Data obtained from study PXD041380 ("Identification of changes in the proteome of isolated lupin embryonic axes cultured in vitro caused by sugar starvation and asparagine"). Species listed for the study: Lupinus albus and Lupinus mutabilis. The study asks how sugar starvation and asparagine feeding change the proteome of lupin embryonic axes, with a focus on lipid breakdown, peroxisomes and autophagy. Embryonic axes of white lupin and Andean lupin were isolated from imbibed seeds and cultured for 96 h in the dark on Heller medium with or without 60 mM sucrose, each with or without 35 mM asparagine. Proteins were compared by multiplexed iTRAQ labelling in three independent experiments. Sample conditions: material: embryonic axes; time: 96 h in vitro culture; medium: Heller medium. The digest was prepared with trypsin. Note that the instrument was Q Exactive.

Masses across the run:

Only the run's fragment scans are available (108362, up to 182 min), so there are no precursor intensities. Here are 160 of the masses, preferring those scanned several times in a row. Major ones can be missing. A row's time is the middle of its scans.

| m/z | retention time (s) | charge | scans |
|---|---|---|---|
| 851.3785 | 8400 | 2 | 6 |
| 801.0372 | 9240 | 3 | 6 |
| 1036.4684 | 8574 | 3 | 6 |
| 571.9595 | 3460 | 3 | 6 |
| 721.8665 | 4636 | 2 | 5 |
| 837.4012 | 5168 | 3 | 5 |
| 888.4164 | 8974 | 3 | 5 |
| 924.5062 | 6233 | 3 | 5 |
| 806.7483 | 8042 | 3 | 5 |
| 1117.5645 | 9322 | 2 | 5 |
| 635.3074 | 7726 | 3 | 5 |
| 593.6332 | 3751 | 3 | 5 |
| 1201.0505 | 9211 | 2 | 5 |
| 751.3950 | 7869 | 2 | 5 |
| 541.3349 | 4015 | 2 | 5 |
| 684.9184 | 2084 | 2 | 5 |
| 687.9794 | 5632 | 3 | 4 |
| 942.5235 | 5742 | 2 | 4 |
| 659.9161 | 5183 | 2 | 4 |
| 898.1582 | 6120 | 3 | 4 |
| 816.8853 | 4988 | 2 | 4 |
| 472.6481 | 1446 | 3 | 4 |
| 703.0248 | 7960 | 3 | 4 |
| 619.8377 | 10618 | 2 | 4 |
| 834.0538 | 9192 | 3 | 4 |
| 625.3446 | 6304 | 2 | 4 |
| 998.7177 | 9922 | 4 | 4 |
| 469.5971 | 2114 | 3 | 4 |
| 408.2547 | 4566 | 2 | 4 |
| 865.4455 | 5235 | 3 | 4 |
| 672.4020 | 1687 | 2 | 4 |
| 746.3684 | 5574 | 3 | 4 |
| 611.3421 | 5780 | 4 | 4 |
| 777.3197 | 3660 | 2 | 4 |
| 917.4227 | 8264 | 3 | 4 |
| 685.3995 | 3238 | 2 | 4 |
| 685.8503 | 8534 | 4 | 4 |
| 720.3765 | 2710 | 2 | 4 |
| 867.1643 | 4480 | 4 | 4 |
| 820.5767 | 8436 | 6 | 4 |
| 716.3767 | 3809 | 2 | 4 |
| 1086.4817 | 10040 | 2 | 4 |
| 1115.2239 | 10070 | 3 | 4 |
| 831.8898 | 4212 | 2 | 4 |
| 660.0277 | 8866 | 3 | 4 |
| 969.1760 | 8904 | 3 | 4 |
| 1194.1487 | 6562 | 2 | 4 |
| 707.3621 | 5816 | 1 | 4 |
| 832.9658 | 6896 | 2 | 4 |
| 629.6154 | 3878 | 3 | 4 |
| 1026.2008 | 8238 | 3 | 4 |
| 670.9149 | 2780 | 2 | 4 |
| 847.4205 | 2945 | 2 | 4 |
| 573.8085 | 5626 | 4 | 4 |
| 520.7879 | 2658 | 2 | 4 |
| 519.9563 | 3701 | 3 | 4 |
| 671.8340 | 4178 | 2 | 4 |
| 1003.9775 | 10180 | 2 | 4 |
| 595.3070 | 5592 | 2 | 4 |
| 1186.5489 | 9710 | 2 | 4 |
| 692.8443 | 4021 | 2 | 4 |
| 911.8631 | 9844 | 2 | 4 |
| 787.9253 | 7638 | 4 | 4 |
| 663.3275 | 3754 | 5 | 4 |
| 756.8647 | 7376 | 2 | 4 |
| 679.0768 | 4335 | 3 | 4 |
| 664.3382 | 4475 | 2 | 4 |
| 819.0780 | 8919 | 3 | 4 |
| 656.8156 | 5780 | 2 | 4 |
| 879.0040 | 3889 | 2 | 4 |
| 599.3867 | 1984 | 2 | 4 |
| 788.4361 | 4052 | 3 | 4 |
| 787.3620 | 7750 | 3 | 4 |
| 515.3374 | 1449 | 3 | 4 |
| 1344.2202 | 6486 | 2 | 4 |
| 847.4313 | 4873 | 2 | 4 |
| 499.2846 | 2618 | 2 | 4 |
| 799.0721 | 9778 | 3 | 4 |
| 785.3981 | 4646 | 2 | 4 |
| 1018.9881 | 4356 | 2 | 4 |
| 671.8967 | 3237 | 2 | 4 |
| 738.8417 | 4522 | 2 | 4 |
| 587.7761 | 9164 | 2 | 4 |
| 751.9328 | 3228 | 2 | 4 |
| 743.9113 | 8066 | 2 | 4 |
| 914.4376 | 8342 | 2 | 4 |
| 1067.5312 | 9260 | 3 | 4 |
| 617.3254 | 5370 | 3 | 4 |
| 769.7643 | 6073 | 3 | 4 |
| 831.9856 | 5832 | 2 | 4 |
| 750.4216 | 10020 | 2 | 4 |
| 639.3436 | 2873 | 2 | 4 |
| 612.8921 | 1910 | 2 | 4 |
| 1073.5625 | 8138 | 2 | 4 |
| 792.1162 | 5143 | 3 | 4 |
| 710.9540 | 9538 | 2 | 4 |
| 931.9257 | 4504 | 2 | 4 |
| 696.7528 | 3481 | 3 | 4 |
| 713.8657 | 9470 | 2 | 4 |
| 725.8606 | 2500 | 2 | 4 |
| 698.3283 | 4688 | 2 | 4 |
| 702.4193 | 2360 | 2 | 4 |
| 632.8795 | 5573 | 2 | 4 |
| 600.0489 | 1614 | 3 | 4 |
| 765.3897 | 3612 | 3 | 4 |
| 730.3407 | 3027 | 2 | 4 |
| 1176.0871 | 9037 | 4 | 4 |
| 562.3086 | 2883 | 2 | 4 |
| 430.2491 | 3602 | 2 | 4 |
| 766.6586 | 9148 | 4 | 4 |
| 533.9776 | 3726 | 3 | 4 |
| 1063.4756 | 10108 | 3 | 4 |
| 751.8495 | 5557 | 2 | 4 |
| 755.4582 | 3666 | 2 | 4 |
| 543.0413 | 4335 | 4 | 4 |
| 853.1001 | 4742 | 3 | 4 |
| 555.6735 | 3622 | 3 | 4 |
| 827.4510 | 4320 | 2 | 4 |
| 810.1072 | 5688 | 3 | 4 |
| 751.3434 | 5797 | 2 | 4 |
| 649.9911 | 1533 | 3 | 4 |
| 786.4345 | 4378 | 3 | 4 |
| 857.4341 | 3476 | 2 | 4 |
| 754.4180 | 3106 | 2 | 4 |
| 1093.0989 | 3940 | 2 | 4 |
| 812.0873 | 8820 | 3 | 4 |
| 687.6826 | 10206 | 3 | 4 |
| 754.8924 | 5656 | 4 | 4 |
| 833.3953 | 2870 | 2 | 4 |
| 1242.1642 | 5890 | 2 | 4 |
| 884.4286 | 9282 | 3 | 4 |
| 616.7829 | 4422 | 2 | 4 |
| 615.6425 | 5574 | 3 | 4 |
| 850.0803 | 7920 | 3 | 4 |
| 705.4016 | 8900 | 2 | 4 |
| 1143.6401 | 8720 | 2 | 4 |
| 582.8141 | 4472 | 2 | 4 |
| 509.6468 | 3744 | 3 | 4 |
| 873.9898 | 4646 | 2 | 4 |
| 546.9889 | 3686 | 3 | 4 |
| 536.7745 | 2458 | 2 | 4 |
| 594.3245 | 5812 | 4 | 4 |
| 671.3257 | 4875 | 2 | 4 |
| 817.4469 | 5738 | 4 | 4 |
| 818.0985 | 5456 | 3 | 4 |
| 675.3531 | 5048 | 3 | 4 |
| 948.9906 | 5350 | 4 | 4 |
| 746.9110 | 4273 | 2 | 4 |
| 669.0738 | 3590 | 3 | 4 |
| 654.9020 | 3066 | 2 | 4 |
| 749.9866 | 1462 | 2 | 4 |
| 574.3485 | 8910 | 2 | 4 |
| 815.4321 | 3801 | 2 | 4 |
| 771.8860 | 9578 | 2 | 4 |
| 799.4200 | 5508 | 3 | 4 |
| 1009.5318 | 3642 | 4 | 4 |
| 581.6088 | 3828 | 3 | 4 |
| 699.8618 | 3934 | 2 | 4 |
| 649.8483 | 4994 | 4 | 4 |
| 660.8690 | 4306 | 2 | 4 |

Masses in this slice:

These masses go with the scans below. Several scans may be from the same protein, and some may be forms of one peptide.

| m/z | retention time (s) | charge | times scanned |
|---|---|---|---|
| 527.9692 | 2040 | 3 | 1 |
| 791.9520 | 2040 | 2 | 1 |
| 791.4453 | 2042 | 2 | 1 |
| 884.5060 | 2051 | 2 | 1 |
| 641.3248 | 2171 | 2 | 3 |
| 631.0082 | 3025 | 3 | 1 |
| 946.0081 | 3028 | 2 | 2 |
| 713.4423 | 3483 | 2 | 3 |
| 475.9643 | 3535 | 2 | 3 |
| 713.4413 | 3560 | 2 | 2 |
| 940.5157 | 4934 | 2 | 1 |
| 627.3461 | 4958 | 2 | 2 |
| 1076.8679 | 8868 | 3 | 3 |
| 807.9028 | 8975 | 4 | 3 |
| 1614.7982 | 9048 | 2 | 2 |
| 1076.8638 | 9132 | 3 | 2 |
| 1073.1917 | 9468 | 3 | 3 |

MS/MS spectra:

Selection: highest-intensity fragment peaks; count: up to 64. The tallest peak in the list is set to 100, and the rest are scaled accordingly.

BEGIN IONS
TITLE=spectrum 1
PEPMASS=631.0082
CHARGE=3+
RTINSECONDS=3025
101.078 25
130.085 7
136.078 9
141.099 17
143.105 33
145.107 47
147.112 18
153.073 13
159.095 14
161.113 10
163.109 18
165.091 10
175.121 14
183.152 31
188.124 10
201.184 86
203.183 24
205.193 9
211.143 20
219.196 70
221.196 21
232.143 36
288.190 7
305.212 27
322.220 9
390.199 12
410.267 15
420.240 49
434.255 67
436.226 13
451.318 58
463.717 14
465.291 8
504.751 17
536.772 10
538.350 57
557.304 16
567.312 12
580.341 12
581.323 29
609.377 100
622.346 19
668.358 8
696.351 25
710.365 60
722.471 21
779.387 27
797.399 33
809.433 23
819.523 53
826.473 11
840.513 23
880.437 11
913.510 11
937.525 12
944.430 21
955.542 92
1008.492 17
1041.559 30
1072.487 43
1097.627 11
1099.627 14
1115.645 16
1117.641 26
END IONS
Interpreted peaks: 305.212 tag ion | 410.267 y5 2+ | 434.255 b1 | 451.318 y1 | 465.291 y6-H2O 2+ | 538.350 y2 | 581.323 b2 | 710.365 b3 | 722.471 y4 | 779.387 b4-H2O | 797.399 b4 | 819.523 y5 | 880.437 b5-CH4SO | 944.430 b5 | 1008.492 b6-CH4SO | 1072.487 b6
Best candidate: (itraq8)-EFESM(ox)QPLASK(itraq8)
Posterior probability: 99%

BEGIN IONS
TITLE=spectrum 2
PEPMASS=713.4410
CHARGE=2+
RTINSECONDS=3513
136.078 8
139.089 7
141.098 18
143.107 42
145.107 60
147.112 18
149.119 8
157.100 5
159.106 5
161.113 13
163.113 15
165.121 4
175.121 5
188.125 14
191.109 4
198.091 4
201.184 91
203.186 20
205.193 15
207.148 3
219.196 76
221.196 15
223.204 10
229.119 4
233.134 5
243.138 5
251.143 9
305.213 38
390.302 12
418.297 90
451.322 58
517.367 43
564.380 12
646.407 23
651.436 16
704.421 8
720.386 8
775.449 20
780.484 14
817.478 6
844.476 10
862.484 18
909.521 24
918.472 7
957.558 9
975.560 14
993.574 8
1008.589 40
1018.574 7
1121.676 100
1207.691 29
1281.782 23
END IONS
Interpreted peaks: 305.213 tag ion | 390.302 a1 | 418.297 b1 | 451.322 y1 | 517.367 b2 | 646.407 b3 | 651.436 y3 | 775.449 b4 | 780.484 y4 | 844.476 b5-H2O | 862.484 b5 | 909.521 y5 | 957.558 b6-H2O | 975.560 b6 | 1008.589 y6
Best candidate: (itraq8)-LVEESLK(itraq8)
Posterior probability: 99%

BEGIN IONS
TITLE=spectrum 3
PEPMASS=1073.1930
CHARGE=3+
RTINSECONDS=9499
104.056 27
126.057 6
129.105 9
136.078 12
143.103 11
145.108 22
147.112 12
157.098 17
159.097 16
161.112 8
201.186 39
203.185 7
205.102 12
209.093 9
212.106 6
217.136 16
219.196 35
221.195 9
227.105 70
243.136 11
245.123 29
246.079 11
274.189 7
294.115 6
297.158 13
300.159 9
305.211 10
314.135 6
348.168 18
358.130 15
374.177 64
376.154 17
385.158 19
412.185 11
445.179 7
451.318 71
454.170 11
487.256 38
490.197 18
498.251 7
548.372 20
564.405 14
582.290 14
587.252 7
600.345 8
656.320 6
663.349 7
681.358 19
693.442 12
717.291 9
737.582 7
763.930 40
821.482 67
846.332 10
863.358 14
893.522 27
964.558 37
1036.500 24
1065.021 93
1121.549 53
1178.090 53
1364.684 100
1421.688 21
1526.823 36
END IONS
Interpreted peaks: 104.056 immonium M | 227.105 b2-H2O | 274.189 y2-NH3 2+ | 305.211 tag ion | 376.154 b3 | 451.318 y1 | 487.256 internal PFEL | 490.197 b4 | 564.405 y2 | 587.252 b5 | 693.442 y3 | 717.291 b6-NH3 | 763.930 y11 2+ | 846.332 b7-NH3 | 863.358 b7 | 893.522 y5 | 964.558 y6 | 1036.500 y16 2+ | 1065.021 y17 2+ | 1121.549 y18 2+ | 1178.090 y19 2+ | 1364.684 y22 2+ | 1421.688 y23 2+ | 1526.823 y11
Best candidate: (ac)-TTMNPFELLGDDAEDPSHQIAAEELK(itraq8)
Posterior probability: 99%

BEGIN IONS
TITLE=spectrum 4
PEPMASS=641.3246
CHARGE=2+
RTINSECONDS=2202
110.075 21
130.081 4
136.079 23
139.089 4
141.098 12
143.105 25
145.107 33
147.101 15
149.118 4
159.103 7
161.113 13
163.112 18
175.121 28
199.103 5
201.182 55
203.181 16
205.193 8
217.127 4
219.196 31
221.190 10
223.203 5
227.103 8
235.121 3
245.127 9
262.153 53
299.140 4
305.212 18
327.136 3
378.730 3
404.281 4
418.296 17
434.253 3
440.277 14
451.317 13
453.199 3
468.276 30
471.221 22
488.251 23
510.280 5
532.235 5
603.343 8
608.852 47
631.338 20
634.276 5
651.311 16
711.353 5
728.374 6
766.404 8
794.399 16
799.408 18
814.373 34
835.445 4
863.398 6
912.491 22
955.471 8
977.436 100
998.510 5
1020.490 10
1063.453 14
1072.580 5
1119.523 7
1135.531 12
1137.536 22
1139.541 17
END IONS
Interpreted peaks: 136.079 immonium Y | 175.121 y1 | 245.127 y2-NH3 | 262.153 y2 | 305.212 tag ion | 440.277 a1 | 468.276 b1 | 471.221 y4-NH3 | 488.251 y4 | 603.343 a2 | 631.338 b2 | 634.276 y5-NH3 | 651.311 y5 | 766.404 a3 | 794.399 b3 | 814.373 y6 | 1020.490 b5
Best candidate: (itraq8)-YYYPESR
Posterior probability: 99%

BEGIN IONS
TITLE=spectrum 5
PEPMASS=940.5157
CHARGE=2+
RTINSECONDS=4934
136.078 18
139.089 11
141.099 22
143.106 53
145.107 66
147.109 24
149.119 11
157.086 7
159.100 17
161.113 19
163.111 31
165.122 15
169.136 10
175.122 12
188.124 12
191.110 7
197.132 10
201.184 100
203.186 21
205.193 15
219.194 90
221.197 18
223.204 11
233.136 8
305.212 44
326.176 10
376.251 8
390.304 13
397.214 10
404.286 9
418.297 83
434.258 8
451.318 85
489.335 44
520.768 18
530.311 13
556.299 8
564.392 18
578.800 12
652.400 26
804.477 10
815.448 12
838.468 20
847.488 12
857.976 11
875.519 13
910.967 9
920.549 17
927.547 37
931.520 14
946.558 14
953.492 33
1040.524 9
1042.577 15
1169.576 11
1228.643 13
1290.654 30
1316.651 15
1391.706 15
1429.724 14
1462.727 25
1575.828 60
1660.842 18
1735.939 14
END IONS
Interpreted peaks: 136.078 immonium Y | 305.212 tag ion | 390.304 a1 | 418.297 b1 | 451.318 y1 | 489.335 b2 | 652.400 b3 | 838.468 b5 | 927.547 y5 | 931.520 parent-H2O 2+ | 953.492 b6 | 1040.524 b7 | 1042.577 y6 | 1169.576 b8 | 1228.643 y8 | 1316.651 b9 | 1391.706 y9 | 1429.724 b10 | 1462.727 y10
Best candidate: (itraq8)-LAYGEN(deam)SEFIK(itraq8)
Posterior probability: 99%

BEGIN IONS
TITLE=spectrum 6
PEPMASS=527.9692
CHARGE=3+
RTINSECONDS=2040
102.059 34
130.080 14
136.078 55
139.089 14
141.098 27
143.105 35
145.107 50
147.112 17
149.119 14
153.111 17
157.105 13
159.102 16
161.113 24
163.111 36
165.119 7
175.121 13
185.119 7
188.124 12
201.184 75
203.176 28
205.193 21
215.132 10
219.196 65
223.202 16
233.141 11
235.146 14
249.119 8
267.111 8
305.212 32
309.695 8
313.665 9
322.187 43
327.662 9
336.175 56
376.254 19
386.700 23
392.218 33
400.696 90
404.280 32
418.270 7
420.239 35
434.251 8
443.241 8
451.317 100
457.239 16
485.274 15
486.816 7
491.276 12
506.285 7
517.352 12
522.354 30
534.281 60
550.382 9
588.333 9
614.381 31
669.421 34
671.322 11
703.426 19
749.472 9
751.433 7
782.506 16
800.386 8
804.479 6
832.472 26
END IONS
Interpreted peaks: 305.212 tag ion | 327.662 b3-NH3 2+ | 336.175 b3 2+ | 400.696 b4 2+ | 420.239 b1 | 451.317 y1 | 457.239 b5 2+ | 506.285 a2 | 522.354 y2 | 534.281 b2 | 669.421 y3 | 782.506 y4 | 800.386 b4
Best candidate: (itraq8)-DNHEIFAK(itraq8)
Posterior probability: 99%

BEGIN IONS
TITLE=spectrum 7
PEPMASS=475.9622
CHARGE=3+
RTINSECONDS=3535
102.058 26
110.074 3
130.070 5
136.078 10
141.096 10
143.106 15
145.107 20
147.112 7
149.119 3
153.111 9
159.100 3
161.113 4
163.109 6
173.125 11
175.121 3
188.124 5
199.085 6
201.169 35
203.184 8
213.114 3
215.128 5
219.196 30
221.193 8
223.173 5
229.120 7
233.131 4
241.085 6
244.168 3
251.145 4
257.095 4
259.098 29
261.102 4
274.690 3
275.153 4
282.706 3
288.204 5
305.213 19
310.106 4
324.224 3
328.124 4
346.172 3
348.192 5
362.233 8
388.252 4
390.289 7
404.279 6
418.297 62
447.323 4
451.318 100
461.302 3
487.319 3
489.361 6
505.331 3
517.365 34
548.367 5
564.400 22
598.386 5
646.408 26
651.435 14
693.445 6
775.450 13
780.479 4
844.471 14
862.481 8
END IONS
Same neutral mass as scan 2, in a different charge state and at about the same time. Recurring here: scan 2's b1, b2, b3, b4, b5, y1, y3 and y4.
Interpreted peaks: 229.120 internal VE | 282.706 y2 2+ | 305.213 tag ion | 418.297 b1 | 451.318 y1 | 517.365 b2 | 564.400 y2 | 646.408 b3 | 651.435 y3 | 775.450 b4 | 780.479 y4 | 844.471 b5-H2O | 862.481 b5
Best candidate: (itraq8)-LVEESLK(itraq8)
Posterior probability: 99%

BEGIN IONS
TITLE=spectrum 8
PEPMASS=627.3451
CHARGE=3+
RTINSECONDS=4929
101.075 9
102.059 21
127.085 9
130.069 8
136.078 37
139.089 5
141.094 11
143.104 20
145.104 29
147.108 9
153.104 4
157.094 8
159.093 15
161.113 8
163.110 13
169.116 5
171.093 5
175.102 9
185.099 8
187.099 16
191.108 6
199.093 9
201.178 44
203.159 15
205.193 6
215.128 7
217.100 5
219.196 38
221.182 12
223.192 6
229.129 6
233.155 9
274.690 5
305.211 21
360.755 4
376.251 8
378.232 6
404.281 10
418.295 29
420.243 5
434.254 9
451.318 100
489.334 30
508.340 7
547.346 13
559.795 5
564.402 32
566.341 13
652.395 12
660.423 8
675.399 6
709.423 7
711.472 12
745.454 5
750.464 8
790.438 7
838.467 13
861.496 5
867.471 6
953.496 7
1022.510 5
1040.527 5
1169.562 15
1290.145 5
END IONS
Same neutral mass as scan 5, at another charge and at about the same time. The peaks in common include scan 5's b1, b2, b3, b5, b6, b7, b8 and y1.
Interpreted peaks: 136.078 immonium Y | 305.211 tag ion | 418.295 b1 | 451.318 y1 | 489.334 b2 | 564.402 y2 | 652.395 b3 | 709.423 b4 | 711.472 y3 | 838.467 b5 | 953.496 b6 | 1022.510 b7-H2O | 1040.527 b7 | 1169.562 b8
Best candidate: (itraq8)-LAYGEN(deam)SEFIK(itraq8)
Posterior probability: 99%

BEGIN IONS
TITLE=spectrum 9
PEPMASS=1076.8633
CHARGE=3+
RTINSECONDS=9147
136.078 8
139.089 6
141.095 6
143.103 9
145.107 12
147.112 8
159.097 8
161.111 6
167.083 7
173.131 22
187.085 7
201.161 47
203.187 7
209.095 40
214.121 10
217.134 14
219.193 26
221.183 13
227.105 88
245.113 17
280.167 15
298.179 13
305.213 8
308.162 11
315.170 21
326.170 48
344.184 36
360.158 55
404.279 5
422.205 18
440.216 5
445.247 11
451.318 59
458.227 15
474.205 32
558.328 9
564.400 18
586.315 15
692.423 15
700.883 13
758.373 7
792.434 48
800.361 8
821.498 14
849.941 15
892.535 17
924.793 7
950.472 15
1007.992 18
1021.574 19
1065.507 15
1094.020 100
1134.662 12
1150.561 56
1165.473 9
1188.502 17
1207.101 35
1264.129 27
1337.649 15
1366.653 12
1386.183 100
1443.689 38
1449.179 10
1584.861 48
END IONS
Interpreted peaks: 227.105 b2-H2O | 245.113 b2 | 305.213 tag ion | 326.170 b3-H2O | 344.184 b3 | 440.216 b4-H2O | 451.318 y1 | 458.227 b4 | 564.400 y2 | 792.434 y11 2+ | 800.361 b7-NH3 | 821.498 y4 | 849.941 y12 2+ | 892.535 y5 | 1021.574 y6 | 1134.662 y7 | 1264.129 y20 2+ | 1337.649 y21 2+ | 1386.183 y22 2+
Best candidate: (ac)-TTVNPFDLLGDDAEDPSHQIEAEQLK(itraq8)
Posterior probability: 99%

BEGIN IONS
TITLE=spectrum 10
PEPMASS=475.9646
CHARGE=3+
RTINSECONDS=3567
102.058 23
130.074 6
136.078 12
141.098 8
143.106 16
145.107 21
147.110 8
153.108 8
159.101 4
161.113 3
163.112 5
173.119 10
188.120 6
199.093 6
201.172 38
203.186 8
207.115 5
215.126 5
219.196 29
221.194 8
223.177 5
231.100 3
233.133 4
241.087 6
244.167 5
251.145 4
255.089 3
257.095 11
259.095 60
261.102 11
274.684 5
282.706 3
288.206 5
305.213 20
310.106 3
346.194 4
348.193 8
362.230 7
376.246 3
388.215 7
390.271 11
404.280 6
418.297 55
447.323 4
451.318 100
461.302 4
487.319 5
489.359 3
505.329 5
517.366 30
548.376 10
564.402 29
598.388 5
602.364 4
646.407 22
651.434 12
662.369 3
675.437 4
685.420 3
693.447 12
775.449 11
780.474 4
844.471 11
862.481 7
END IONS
The same neutral mass as scan 2, at another charge. Shared peaks include that scan's b1, b2, b3, b4, b5, y1, y3 and y4.
Interpreted peaks: 282.706 y2 2+ | 305.213 tag ion | 418.297 b1 | 451.318 y1 | 517.366 b2 | 564.402 y2 | 646.407 b3 | 651.434 y3 | 775.449 b4 | 780.474 y4 | 844.471 b5-H2O | 862.481 b5
Best candidate: (itraq8)-LVEESLK(itraq8)
Posterior probability: 98%

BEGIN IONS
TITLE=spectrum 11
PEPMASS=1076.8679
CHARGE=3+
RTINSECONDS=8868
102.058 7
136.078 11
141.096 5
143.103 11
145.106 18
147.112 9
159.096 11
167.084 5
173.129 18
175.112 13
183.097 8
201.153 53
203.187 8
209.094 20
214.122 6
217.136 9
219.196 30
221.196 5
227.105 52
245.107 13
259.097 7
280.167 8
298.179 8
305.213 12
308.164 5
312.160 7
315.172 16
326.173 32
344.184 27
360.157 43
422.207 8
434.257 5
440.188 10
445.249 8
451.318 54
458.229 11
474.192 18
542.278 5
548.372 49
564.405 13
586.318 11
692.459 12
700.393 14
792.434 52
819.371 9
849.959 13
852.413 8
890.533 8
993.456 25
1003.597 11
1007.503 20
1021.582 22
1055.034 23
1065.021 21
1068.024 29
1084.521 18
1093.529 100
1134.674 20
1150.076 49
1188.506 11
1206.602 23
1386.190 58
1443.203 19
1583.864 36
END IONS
Same precursor as scan 9, but 5 min earlier. Shared peaks include scan 9's b4, y1, y2, y6, y7, y11 2+, y12 2+ and y22 2+.
Interpreted peaks: 227.105 b2-H2O | 305.213 tag ion | 326.173 b3-H2O | 344.184 b3 | 360.157 internal PFD | 451.318 y1 | 458.229 b4 | 564.405 y2 | 692.459 y3 | 700.393 y9 2+ | 792.434 y11 2+ | 849.959 y12 2+ | 1007.503 y15 2+ | 1021.582 y6 | 1065.021 y16 2+ | 1084.521 y17-H2O 2+ | 1093.529 y17 2+ | 1134.674 y7 | 1150.076 y18 2+ | 1206.602 y19 2+ | 1386.190 y22 2+ | 1443.203 y23 2+ | 1583.864 y11
Best candidate: (ac)-TTVNPFDLLGDDAEDPSHQIEAEQLK(itraq8)
Posterior probability: 99%

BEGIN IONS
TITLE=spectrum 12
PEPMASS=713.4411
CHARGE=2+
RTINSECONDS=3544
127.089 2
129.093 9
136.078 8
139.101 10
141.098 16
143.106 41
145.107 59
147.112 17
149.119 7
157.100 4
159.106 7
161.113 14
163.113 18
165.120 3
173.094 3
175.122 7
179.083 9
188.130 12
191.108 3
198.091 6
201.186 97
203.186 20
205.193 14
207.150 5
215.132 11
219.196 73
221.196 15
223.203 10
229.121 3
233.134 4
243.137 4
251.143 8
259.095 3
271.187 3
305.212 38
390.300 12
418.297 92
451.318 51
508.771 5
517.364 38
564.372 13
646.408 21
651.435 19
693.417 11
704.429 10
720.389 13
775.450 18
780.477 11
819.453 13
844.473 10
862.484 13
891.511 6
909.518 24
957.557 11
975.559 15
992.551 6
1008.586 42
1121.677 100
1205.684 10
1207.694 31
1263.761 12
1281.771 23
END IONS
Same precursor as scan 2. Recurring here: that scan's b4, b5, b6, y1, y3, y4, y5 and y6.
Interpreted peaks: 305.212 tag ion | 390.300 a1 | 418.297 b1 | 451.318 y1 | 517.364 b2 | 646.408 b3 | 651.435 y3 | 775.450 b4 | 780.477 y4 | 844.473 b5-H2O | 862.484 b5 | 891.511 y5-H2O | 909.518 y5 | 957.557 b6-H2O | 975.559 b6 | 1008.586 y6
Best candidate: (itraq8)-LVEESLK(itraq8)
Posterior probability: 99%

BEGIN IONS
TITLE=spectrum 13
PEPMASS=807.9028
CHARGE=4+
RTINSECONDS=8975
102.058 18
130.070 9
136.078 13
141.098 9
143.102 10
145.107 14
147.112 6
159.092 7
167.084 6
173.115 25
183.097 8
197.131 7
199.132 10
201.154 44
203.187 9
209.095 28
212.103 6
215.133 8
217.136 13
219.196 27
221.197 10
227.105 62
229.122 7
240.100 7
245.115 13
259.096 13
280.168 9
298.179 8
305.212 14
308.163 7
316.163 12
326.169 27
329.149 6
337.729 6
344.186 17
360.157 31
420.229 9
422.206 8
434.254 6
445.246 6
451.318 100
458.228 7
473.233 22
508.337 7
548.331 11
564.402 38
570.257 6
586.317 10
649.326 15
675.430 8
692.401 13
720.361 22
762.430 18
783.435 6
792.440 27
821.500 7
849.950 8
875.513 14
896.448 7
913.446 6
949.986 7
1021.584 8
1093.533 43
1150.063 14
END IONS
The same neutral mass as scan 11, at another charge, but 2 min later. The peaks in common include that scan's b4, y1, y2, y6, y11 2+, y12 2+, y17 2+ and y18 2+.
Interpreted peaks: 212.103 internal NP | 227.105 b2-H2O | 245.115 b2 | 305.212 tag ion | 326.169 b3-H2O | 329.149 internal AEQ | 344.186 b3 | 360.157 internal PFD | 451.318 y1 | 458.228 b4 | 564.402 y2 | 675.430 y3-NH3 | 783.435 y11-H2O 2+ | 792.440 y11 2+ | 821.500 y4 | 849.950 y12 2+ | 875.513 y5-NH3 | 913.446 b8-NH3 | 949.986 y14 2+ | 1021.584 y6 | 1093.533 y17 2+ | 1150.063 y18 2+
Best candidate: (ac)-TTVNPFDLLGDDAEDPSHQIEAEQLK(itraq8)
Posterior probability: 90%

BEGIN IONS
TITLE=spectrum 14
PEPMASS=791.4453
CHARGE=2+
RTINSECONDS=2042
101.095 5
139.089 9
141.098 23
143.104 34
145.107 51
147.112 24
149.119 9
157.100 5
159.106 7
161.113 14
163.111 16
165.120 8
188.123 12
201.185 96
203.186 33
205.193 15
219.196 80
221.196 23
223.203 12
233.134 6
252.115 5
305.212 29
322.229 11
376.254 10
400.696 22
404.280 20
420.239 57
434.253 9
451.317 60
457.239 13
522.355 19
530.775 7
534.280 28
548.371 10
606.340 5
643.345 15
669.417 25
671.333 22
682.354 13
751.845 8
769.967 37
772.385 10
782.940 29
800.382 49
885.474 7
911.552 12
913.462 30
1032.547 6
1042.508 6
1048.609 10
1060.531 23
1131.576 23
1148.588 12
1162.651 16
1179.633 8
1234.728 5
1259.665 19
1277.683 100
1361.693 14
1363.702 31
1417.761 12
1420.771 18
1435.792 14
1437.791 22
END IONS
The same neutral mass as scan 6, in a different charge state and at about the same time. The peaks in common include that scan's b1, b2, b4, b4 2+, b5 2+, y1, y2 and y3.
Interpreted peaks: 305.212 tag ion | 400.696 b4 2+ | 420.239 b1 | 451.317 y1 | 457.239 b5 2+ | 522.355 y2 | 530.775 b6 2+ | 534.280 b2 | 643.345 a3 | 669.417 y3 | 671.333 b3 | 772.385 a4 | 782.940 parent-NH3 2+ | 800.382 b4 | 885.474 a5 | 911.552 y5 | 913.462 b5 | 1032.547 a6 | 1042.508 b6-H2O | 1048.609 y6 | 1060.531 b6 | 1131.576 b7 | 1162.651 y7
Best candidate: (itraq8)-DNHEIFAK(itraq8)
Posterior probability: 99%

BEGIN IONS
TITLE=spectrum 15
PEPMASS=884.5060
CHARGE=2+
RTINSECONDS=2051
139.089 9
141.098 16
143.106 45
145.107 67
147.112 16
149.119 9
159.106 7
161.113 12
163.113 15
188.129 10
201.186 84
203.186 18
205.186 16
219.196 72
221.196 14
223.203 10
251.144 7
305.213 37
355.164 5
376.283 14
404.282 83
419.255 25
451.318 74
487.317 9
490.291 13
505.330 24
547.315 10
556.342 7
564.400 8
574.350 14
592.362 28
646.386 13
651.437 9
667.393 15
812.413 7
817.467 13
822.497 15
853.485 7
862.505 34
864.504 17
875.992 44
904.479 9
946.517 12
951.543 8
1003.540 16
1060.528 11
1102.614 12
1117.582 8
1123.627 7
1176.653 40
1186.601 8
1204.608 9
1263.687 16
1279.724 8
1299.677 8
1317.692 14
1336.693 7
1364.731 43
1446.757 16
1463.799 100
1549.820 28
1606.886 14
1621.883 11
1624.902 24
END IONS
Interpreted peaks: 305.213 tag ion | 355.164 internal PQE | 376.283 a1 | 404.282 b1 | 451.318 y1 | 487.317 b2-H2O | 505.330 b2 | 564.400 y2 | 574.350 b3-H2O | 592.362 b3 | 651.437 y3 | 817.467 b5 | 822.497 y5 | 875.992 parent-NH3 2+ | 946.517 b6 | 951.543 y6 | 1003.540 b7 | 1117.582 b8 | 1176.653 y8 | 1186.601 b9-H2O | 1204.608 b9 | 1263.687 y9 | 1299.677 b10-H2O | 1317.692 b10 | 1364.731 y10
Best candidate: (itraq8)-VTSPQEGNSIK(itraq8)
Posterior probability: 99%
Probable second peptide in the scan: (itraq8)-NAGVNGSVVSEK(itraq8) (2+, m/z 885.00): 490.291 b2 | 547.315 b3 | 646.386 b4 | 667.393 y3 | 904.479 b7 | 1102.614 b9 | 1123.627 y8 | 1279.724 y10

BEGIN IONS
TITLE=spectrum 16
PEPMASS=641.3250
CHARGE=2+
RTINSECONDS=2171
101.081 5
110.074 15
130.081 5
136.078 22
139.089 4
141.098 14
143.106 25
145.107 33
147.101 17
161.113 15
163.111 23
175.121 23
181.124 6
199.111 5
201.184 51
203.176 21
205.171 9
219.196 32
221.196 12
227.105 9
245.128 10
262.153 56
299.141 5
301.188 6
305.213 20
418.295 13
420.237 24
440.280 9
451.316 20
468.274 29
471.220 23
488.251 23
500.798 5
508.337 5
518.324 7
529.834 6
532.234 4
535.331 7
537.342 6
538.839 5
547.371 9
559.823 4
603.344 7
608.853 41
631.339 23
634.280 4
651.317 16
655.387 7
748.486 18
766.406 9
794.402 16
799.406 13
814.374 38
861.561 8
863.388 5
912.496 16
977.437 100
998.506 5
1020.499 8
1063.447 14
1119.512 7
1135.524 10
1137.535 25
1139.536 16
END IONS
The same precursor as scan 4. Shared peaks include that scan's b2, b3, b5, y1, y2, y4, y5 and y6.
Interpreted peaks: 136.078 immonium Y | 175.121 y1 | 245.128 y2-NH3 | 262.153 y2 | 305.213 tag ion | 440.280 a1 | 468.274 b1 | 471.220 y4-NH3 | 488.251 y4 | 603.344 a2 | 631.339 b2 | 634.280 y5-NH3 | 651.317 y5 | 766.406 a3 | 794.402 b3 | 814.374 y6 | 1020.499 b5
Best candidate: (itraq8)-YYYPESR
Posterior probability: 99%

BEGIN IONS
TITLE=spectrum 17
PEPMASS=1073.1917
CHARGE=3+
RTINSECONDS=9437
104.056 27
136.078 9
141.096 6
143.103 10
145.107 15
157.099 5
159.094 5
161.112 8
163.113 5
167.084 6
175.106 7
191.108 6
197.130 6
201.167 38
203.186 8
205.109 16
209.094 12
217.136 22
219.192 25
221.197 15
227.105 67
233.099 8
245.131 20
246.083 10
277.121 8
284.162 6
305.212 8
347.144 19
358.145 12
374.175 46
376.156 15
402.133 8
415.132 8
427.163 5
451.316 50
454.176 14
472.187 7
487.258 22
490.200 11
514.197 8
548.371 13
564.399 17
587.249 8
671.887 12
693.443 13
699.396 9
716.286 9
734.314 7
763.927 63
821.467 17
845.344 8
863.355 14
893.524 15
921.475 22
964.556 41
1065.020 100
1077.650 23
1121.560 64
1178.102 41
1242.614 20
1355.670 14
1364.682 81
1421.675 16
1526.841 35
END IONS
The same precursor as scan 3. The peaks in common include scan 3's y5, y6, y11, y11 2+, y17 2+, y18 2+, y19 2+ and y22 2+.
Interpreted peaks: 104.056 immonium M | 227.105 b2-H2O | 305.212 tag ion | 358.145 b3-H2O | 376.156 b3 | 451.316 y1 | 472.187 b4-H2O | 487.258 internal PFEL | 490.200 b4 | 564.399 y2 | 587.249 b5 | 671.887 y9 2+ | 693.443 y3 | 734.314 b6 | 763.927 y11 2+ | 845.344 b7-H2O | 863.355 b7 | 893.524 y5 | 921.475 y14 2+ | 964.556 y6 | 1065.020 y17 2+ | 1077.650 y7 | 1121.560 y18 2+ | 1178.102 y19 2+ | 1242.614 y20 2+ | 1355.670 y22-H2O 2+ | 1364.682 y22 2+ | 1526.841 y11
Best candidate: (ac)-TTMNPFELLGDDAEDPSHQIAAEELK(itraq8)
Posterior probability: 99%

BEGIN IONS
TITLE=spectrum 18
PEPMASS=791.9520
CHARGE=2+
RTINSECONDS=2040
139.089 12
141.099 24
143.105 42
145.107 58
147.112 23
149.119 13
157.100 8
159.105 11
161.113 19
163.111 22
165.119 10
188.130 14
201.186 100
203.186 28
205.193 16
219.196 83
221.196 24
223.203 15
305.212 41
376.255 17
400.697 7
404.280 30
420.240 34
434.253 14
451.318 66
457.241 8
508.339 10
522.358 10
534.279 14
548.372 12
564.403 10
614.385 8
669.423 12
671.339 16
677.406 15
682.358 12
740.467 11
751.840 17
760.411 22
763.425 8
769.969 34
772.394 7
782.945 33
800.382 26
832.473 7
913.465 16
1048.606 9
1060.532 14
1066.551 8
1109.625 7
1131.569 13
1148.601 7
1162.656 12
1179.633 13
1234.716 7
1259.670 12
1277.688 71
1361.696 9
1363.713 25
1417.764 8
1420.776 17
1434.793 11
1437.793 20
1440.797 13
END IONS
Interpreted peaks: 305.212 tag ion | 400.697 b4 2+ | 420.240 b1 | 451.318 y1 | 457.241 b5 2+ | 522.358 y2 | 534.279 b2 | 669.423 y3 | 671.339 b3 | 800.382 b4 | 913.465 b5 | 1048.606 y6 | 1060.532 b6 | 1131.569 b7 | 1162.656 y7
Best candidate: (itraq8)-DNHEIFAK(itraq8) as its M+1 isotope
Posterior probability: 99%

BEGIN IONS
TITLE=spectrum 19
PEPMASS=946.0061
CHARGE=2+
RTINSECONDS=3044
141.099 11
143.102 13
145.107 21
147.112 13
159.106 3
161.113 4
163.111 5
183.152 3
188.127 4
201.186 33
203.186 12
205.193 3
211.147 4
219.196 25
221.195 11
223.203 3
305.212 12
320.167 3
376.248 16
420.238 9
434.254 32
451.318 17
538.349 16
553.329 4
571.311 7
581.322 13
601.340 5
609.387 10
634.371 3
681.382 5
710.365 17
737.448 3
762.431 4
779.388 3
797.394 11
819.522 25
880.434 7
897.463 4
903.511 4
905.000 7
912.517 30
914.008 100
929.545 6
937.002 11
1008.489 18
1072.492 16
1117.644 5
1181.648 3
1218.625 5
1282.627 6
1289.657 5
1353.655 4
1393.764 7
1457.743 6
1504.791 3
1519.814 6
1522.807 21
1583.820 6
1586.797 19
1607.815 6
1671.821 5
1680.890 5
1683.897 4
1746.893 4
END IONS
The same neutral mass as scan 1, at another charge and at about the same time. Shared peaks include scan 1's b1, b2, b3, b4, b6, y1, y2 and y5.
Interpreted peaks: 305.212 tag ion | 434.254 b1 | 451.318 y1 | 538.349 y2 | 553.329 a2 | 581.322 b2 | 609.387 y3 | 710.365 b3 | 779.388 b4-H2O | 797.394 b4 | 819.522 y5 | 880.434 b5-CH4SO | 914.008 parent-CH4SO 2+ | 937.002 parent-H2O 2+ | 1008.489 b6-CH4SO | 1072.492 b6 | 1117.644 y8-CH4SO | 1181.648 y8 | 1218.625 b8-CH4SO | 1282.627 b8 | 1353.655 b9 | 1393.764 y10-CH4SO
Best candidate: (itraq8)-EFESM(ox)QPLASK(itraq8)
Posterior probability: 99%

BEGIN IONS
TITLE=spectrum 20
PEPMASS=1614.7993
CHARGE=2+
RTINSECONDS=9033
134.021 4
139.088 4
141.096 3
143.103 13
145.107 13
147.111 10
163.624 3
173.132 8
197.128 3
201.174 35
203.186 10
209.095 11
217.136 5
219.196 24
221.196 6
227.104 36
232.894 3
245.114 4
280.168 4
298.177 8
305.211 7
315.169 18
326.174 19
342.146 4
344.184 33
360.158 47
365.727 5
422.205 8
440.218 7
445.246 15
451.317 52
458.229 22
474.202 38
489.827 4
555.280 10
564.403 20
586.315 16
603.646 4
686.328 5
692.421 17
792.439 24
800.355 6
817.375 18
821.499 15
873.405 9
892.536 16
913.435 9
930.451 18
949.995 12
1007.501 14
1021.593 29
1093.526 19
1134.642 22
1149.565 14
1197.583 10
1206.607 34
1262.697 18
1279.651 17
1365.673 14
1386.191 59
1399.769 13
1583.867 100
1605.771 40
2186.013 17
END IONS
Same neutral mass as scan 13, in a different charge state. The peaks in common include scan 13's b3, b4, y1, y2, y4, y6, y14 2+ and y17 2+.
Interpreted peaks: 227.104 b2-H2O | 245.114 b2 | 305.211 tag ion | 326.174 b3-H2O | 344.184 b3 | 440.218 b4-H2O | 451.317 y1 | 458.229 b4 | 555.280 b5 | 564.403 y2 | 800.355 b7-NH3 | 817.375 b7 | 821.499 y4 | 892.536 y5 | 913.435 b8-NH3 | 930.451 b8 | 949.995 y14 2+ | 1007.501 y15 2+ | 1021.593 y6 | 1093.526 y17 2+ | 1197.583 b11-H2O | 1206.607 y19 2+ | 1386.191 y22 2+ | 1399.769 y9 | 1583.867 y11 | 1605.771 parent-H2O 2+ | 2186.013 y17
Best candidate: (ac)-TTVNPFDLLGDDAEDPSHQIEAEQLK(itraq8)
Posterior probability: 99%

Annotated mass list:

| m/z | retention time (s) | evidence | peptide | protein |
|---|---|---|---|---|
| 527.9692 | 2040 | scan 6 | (itraq8)-DNHEIFAK(itraq8) | Hyaluronan/mRNA-binding protein domain-containing protein (A0AAV1W1F3) |
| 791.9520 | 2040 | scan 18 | (itraq8)-DNHEIFAK(itraq8) as its M+1 isotope | Hyaluronan/mRNA-binding protein domain-containing protein (A0AAV1W1F3) |
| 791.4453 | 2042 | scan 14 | (itraq8)-DNHEIFAK(itraq8) | Hyaluronan/mRNA-binding protein domain-containing protein (A0AAV1W1F3) |
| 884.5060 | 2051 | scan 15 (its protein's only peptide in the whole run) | (itraq8)-VTSPQEGNSIK(itraq8) | NEDD8 ultimate buster 1 (A0AAV1W7C0) (rests on one peptide) |
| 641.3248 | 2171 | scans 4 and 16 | (itraq8)-YYYPESR | Aspartate aminotransferase (A0AAV1Y6F6) |
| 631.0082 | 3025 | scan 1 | (itraq8)-EFESM(ox)QPLASK(itraq8) | Hyaluronan/mRNA-binding protein domain-containing protein (A0AAV1W1F3) |
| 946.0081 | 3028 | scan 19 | (itraq8)-EFESM(ox)QPLASK(itraq8) | Hyaluronan/mRNA-binding protein domain-containing protein (A0AAV1W1F3) |
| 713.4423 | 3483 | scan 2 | (itraq8)-LVEESLK(itraq8) | Aspartate aminotransferase (A0AAV1Y6F6) |
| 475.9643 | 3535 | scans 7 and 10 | (itraq8)-LVEESLK(itraq8) | Aspartate aminotransferase (A0AAV1Y6F6) |
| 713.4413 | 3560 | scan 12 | (itraq8)-LVEESLK(itraq8) | Aspartate aminotransferase (A0AAV1Y6F6) |
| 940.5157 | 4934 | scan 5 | (itraq8)-LAYGEN(deam)SEFIK(itraq8) | Aspartate aminotransferase (A0AAV1Y6F6) |
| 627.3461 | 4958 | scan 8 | (itraq8)-LAYGEN(deam)SEFIK(itraq8) | Aspartate aminotransferase (A0AAV1Y6F6) |
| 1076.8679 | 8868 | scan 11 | (ac)-TTVNPFDLLGDDAEDPSHQIEAEQLK(itraq8) | Hyaluronan/mRNA-binding protein domain-containing protein (A0AAV1W1F3) |
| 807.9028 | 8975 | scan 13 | (ac)-TTVNPFDLLGDDAEDPSHQIEAEQLK(itraq8) | Hyaluronan/mRNA-binding protein domain-containing protein (A0AAV1W1F3) |
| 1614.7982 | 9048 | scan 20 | (ac)-TTVNPFDLLGDDAEDPSHQIEAEQLK(itraq8) | Hyaluronan/mRNA-binding protein domain-containing protein (A0AAV1W1F3) |
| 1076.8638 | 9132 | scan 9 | (ac)-TTVNPFDLLGDDAEDPSHQIEAEQLK(itraq8) | Hyaluronan/mRNA-binding protein domain-containing protein (A0AAV1W1F3) |
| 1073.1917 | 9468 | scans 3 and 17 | (ac)-TTMNPFELLGDDAEDPSHQIAAEELK(itraq8) | a variant or close relative of Hyaluronan/mRNA-binding protein domain-containing protein (A0AAV1W1F3) |

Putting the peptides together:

- Scans 1, 3, 6, 9, 11, 13, 14, 17, 18, 19 and 20: 4 peptides of Hyaluronan/mRNA-binding protein domain-containing protein (LLUT_LOCUS3936, A0AAV1W1F3, Lupinus luteus) or of its close relatives.
- Scans 2, 4, 5, 7, 8, 10, 12 and 16: 3 peptides of Aspartate aminotransferase (LLUT_LOCUS29981, A0AAV1Y6F6, Lupinus luteus). These scans cover residues 98-115 and 173-179 of its 424 residues.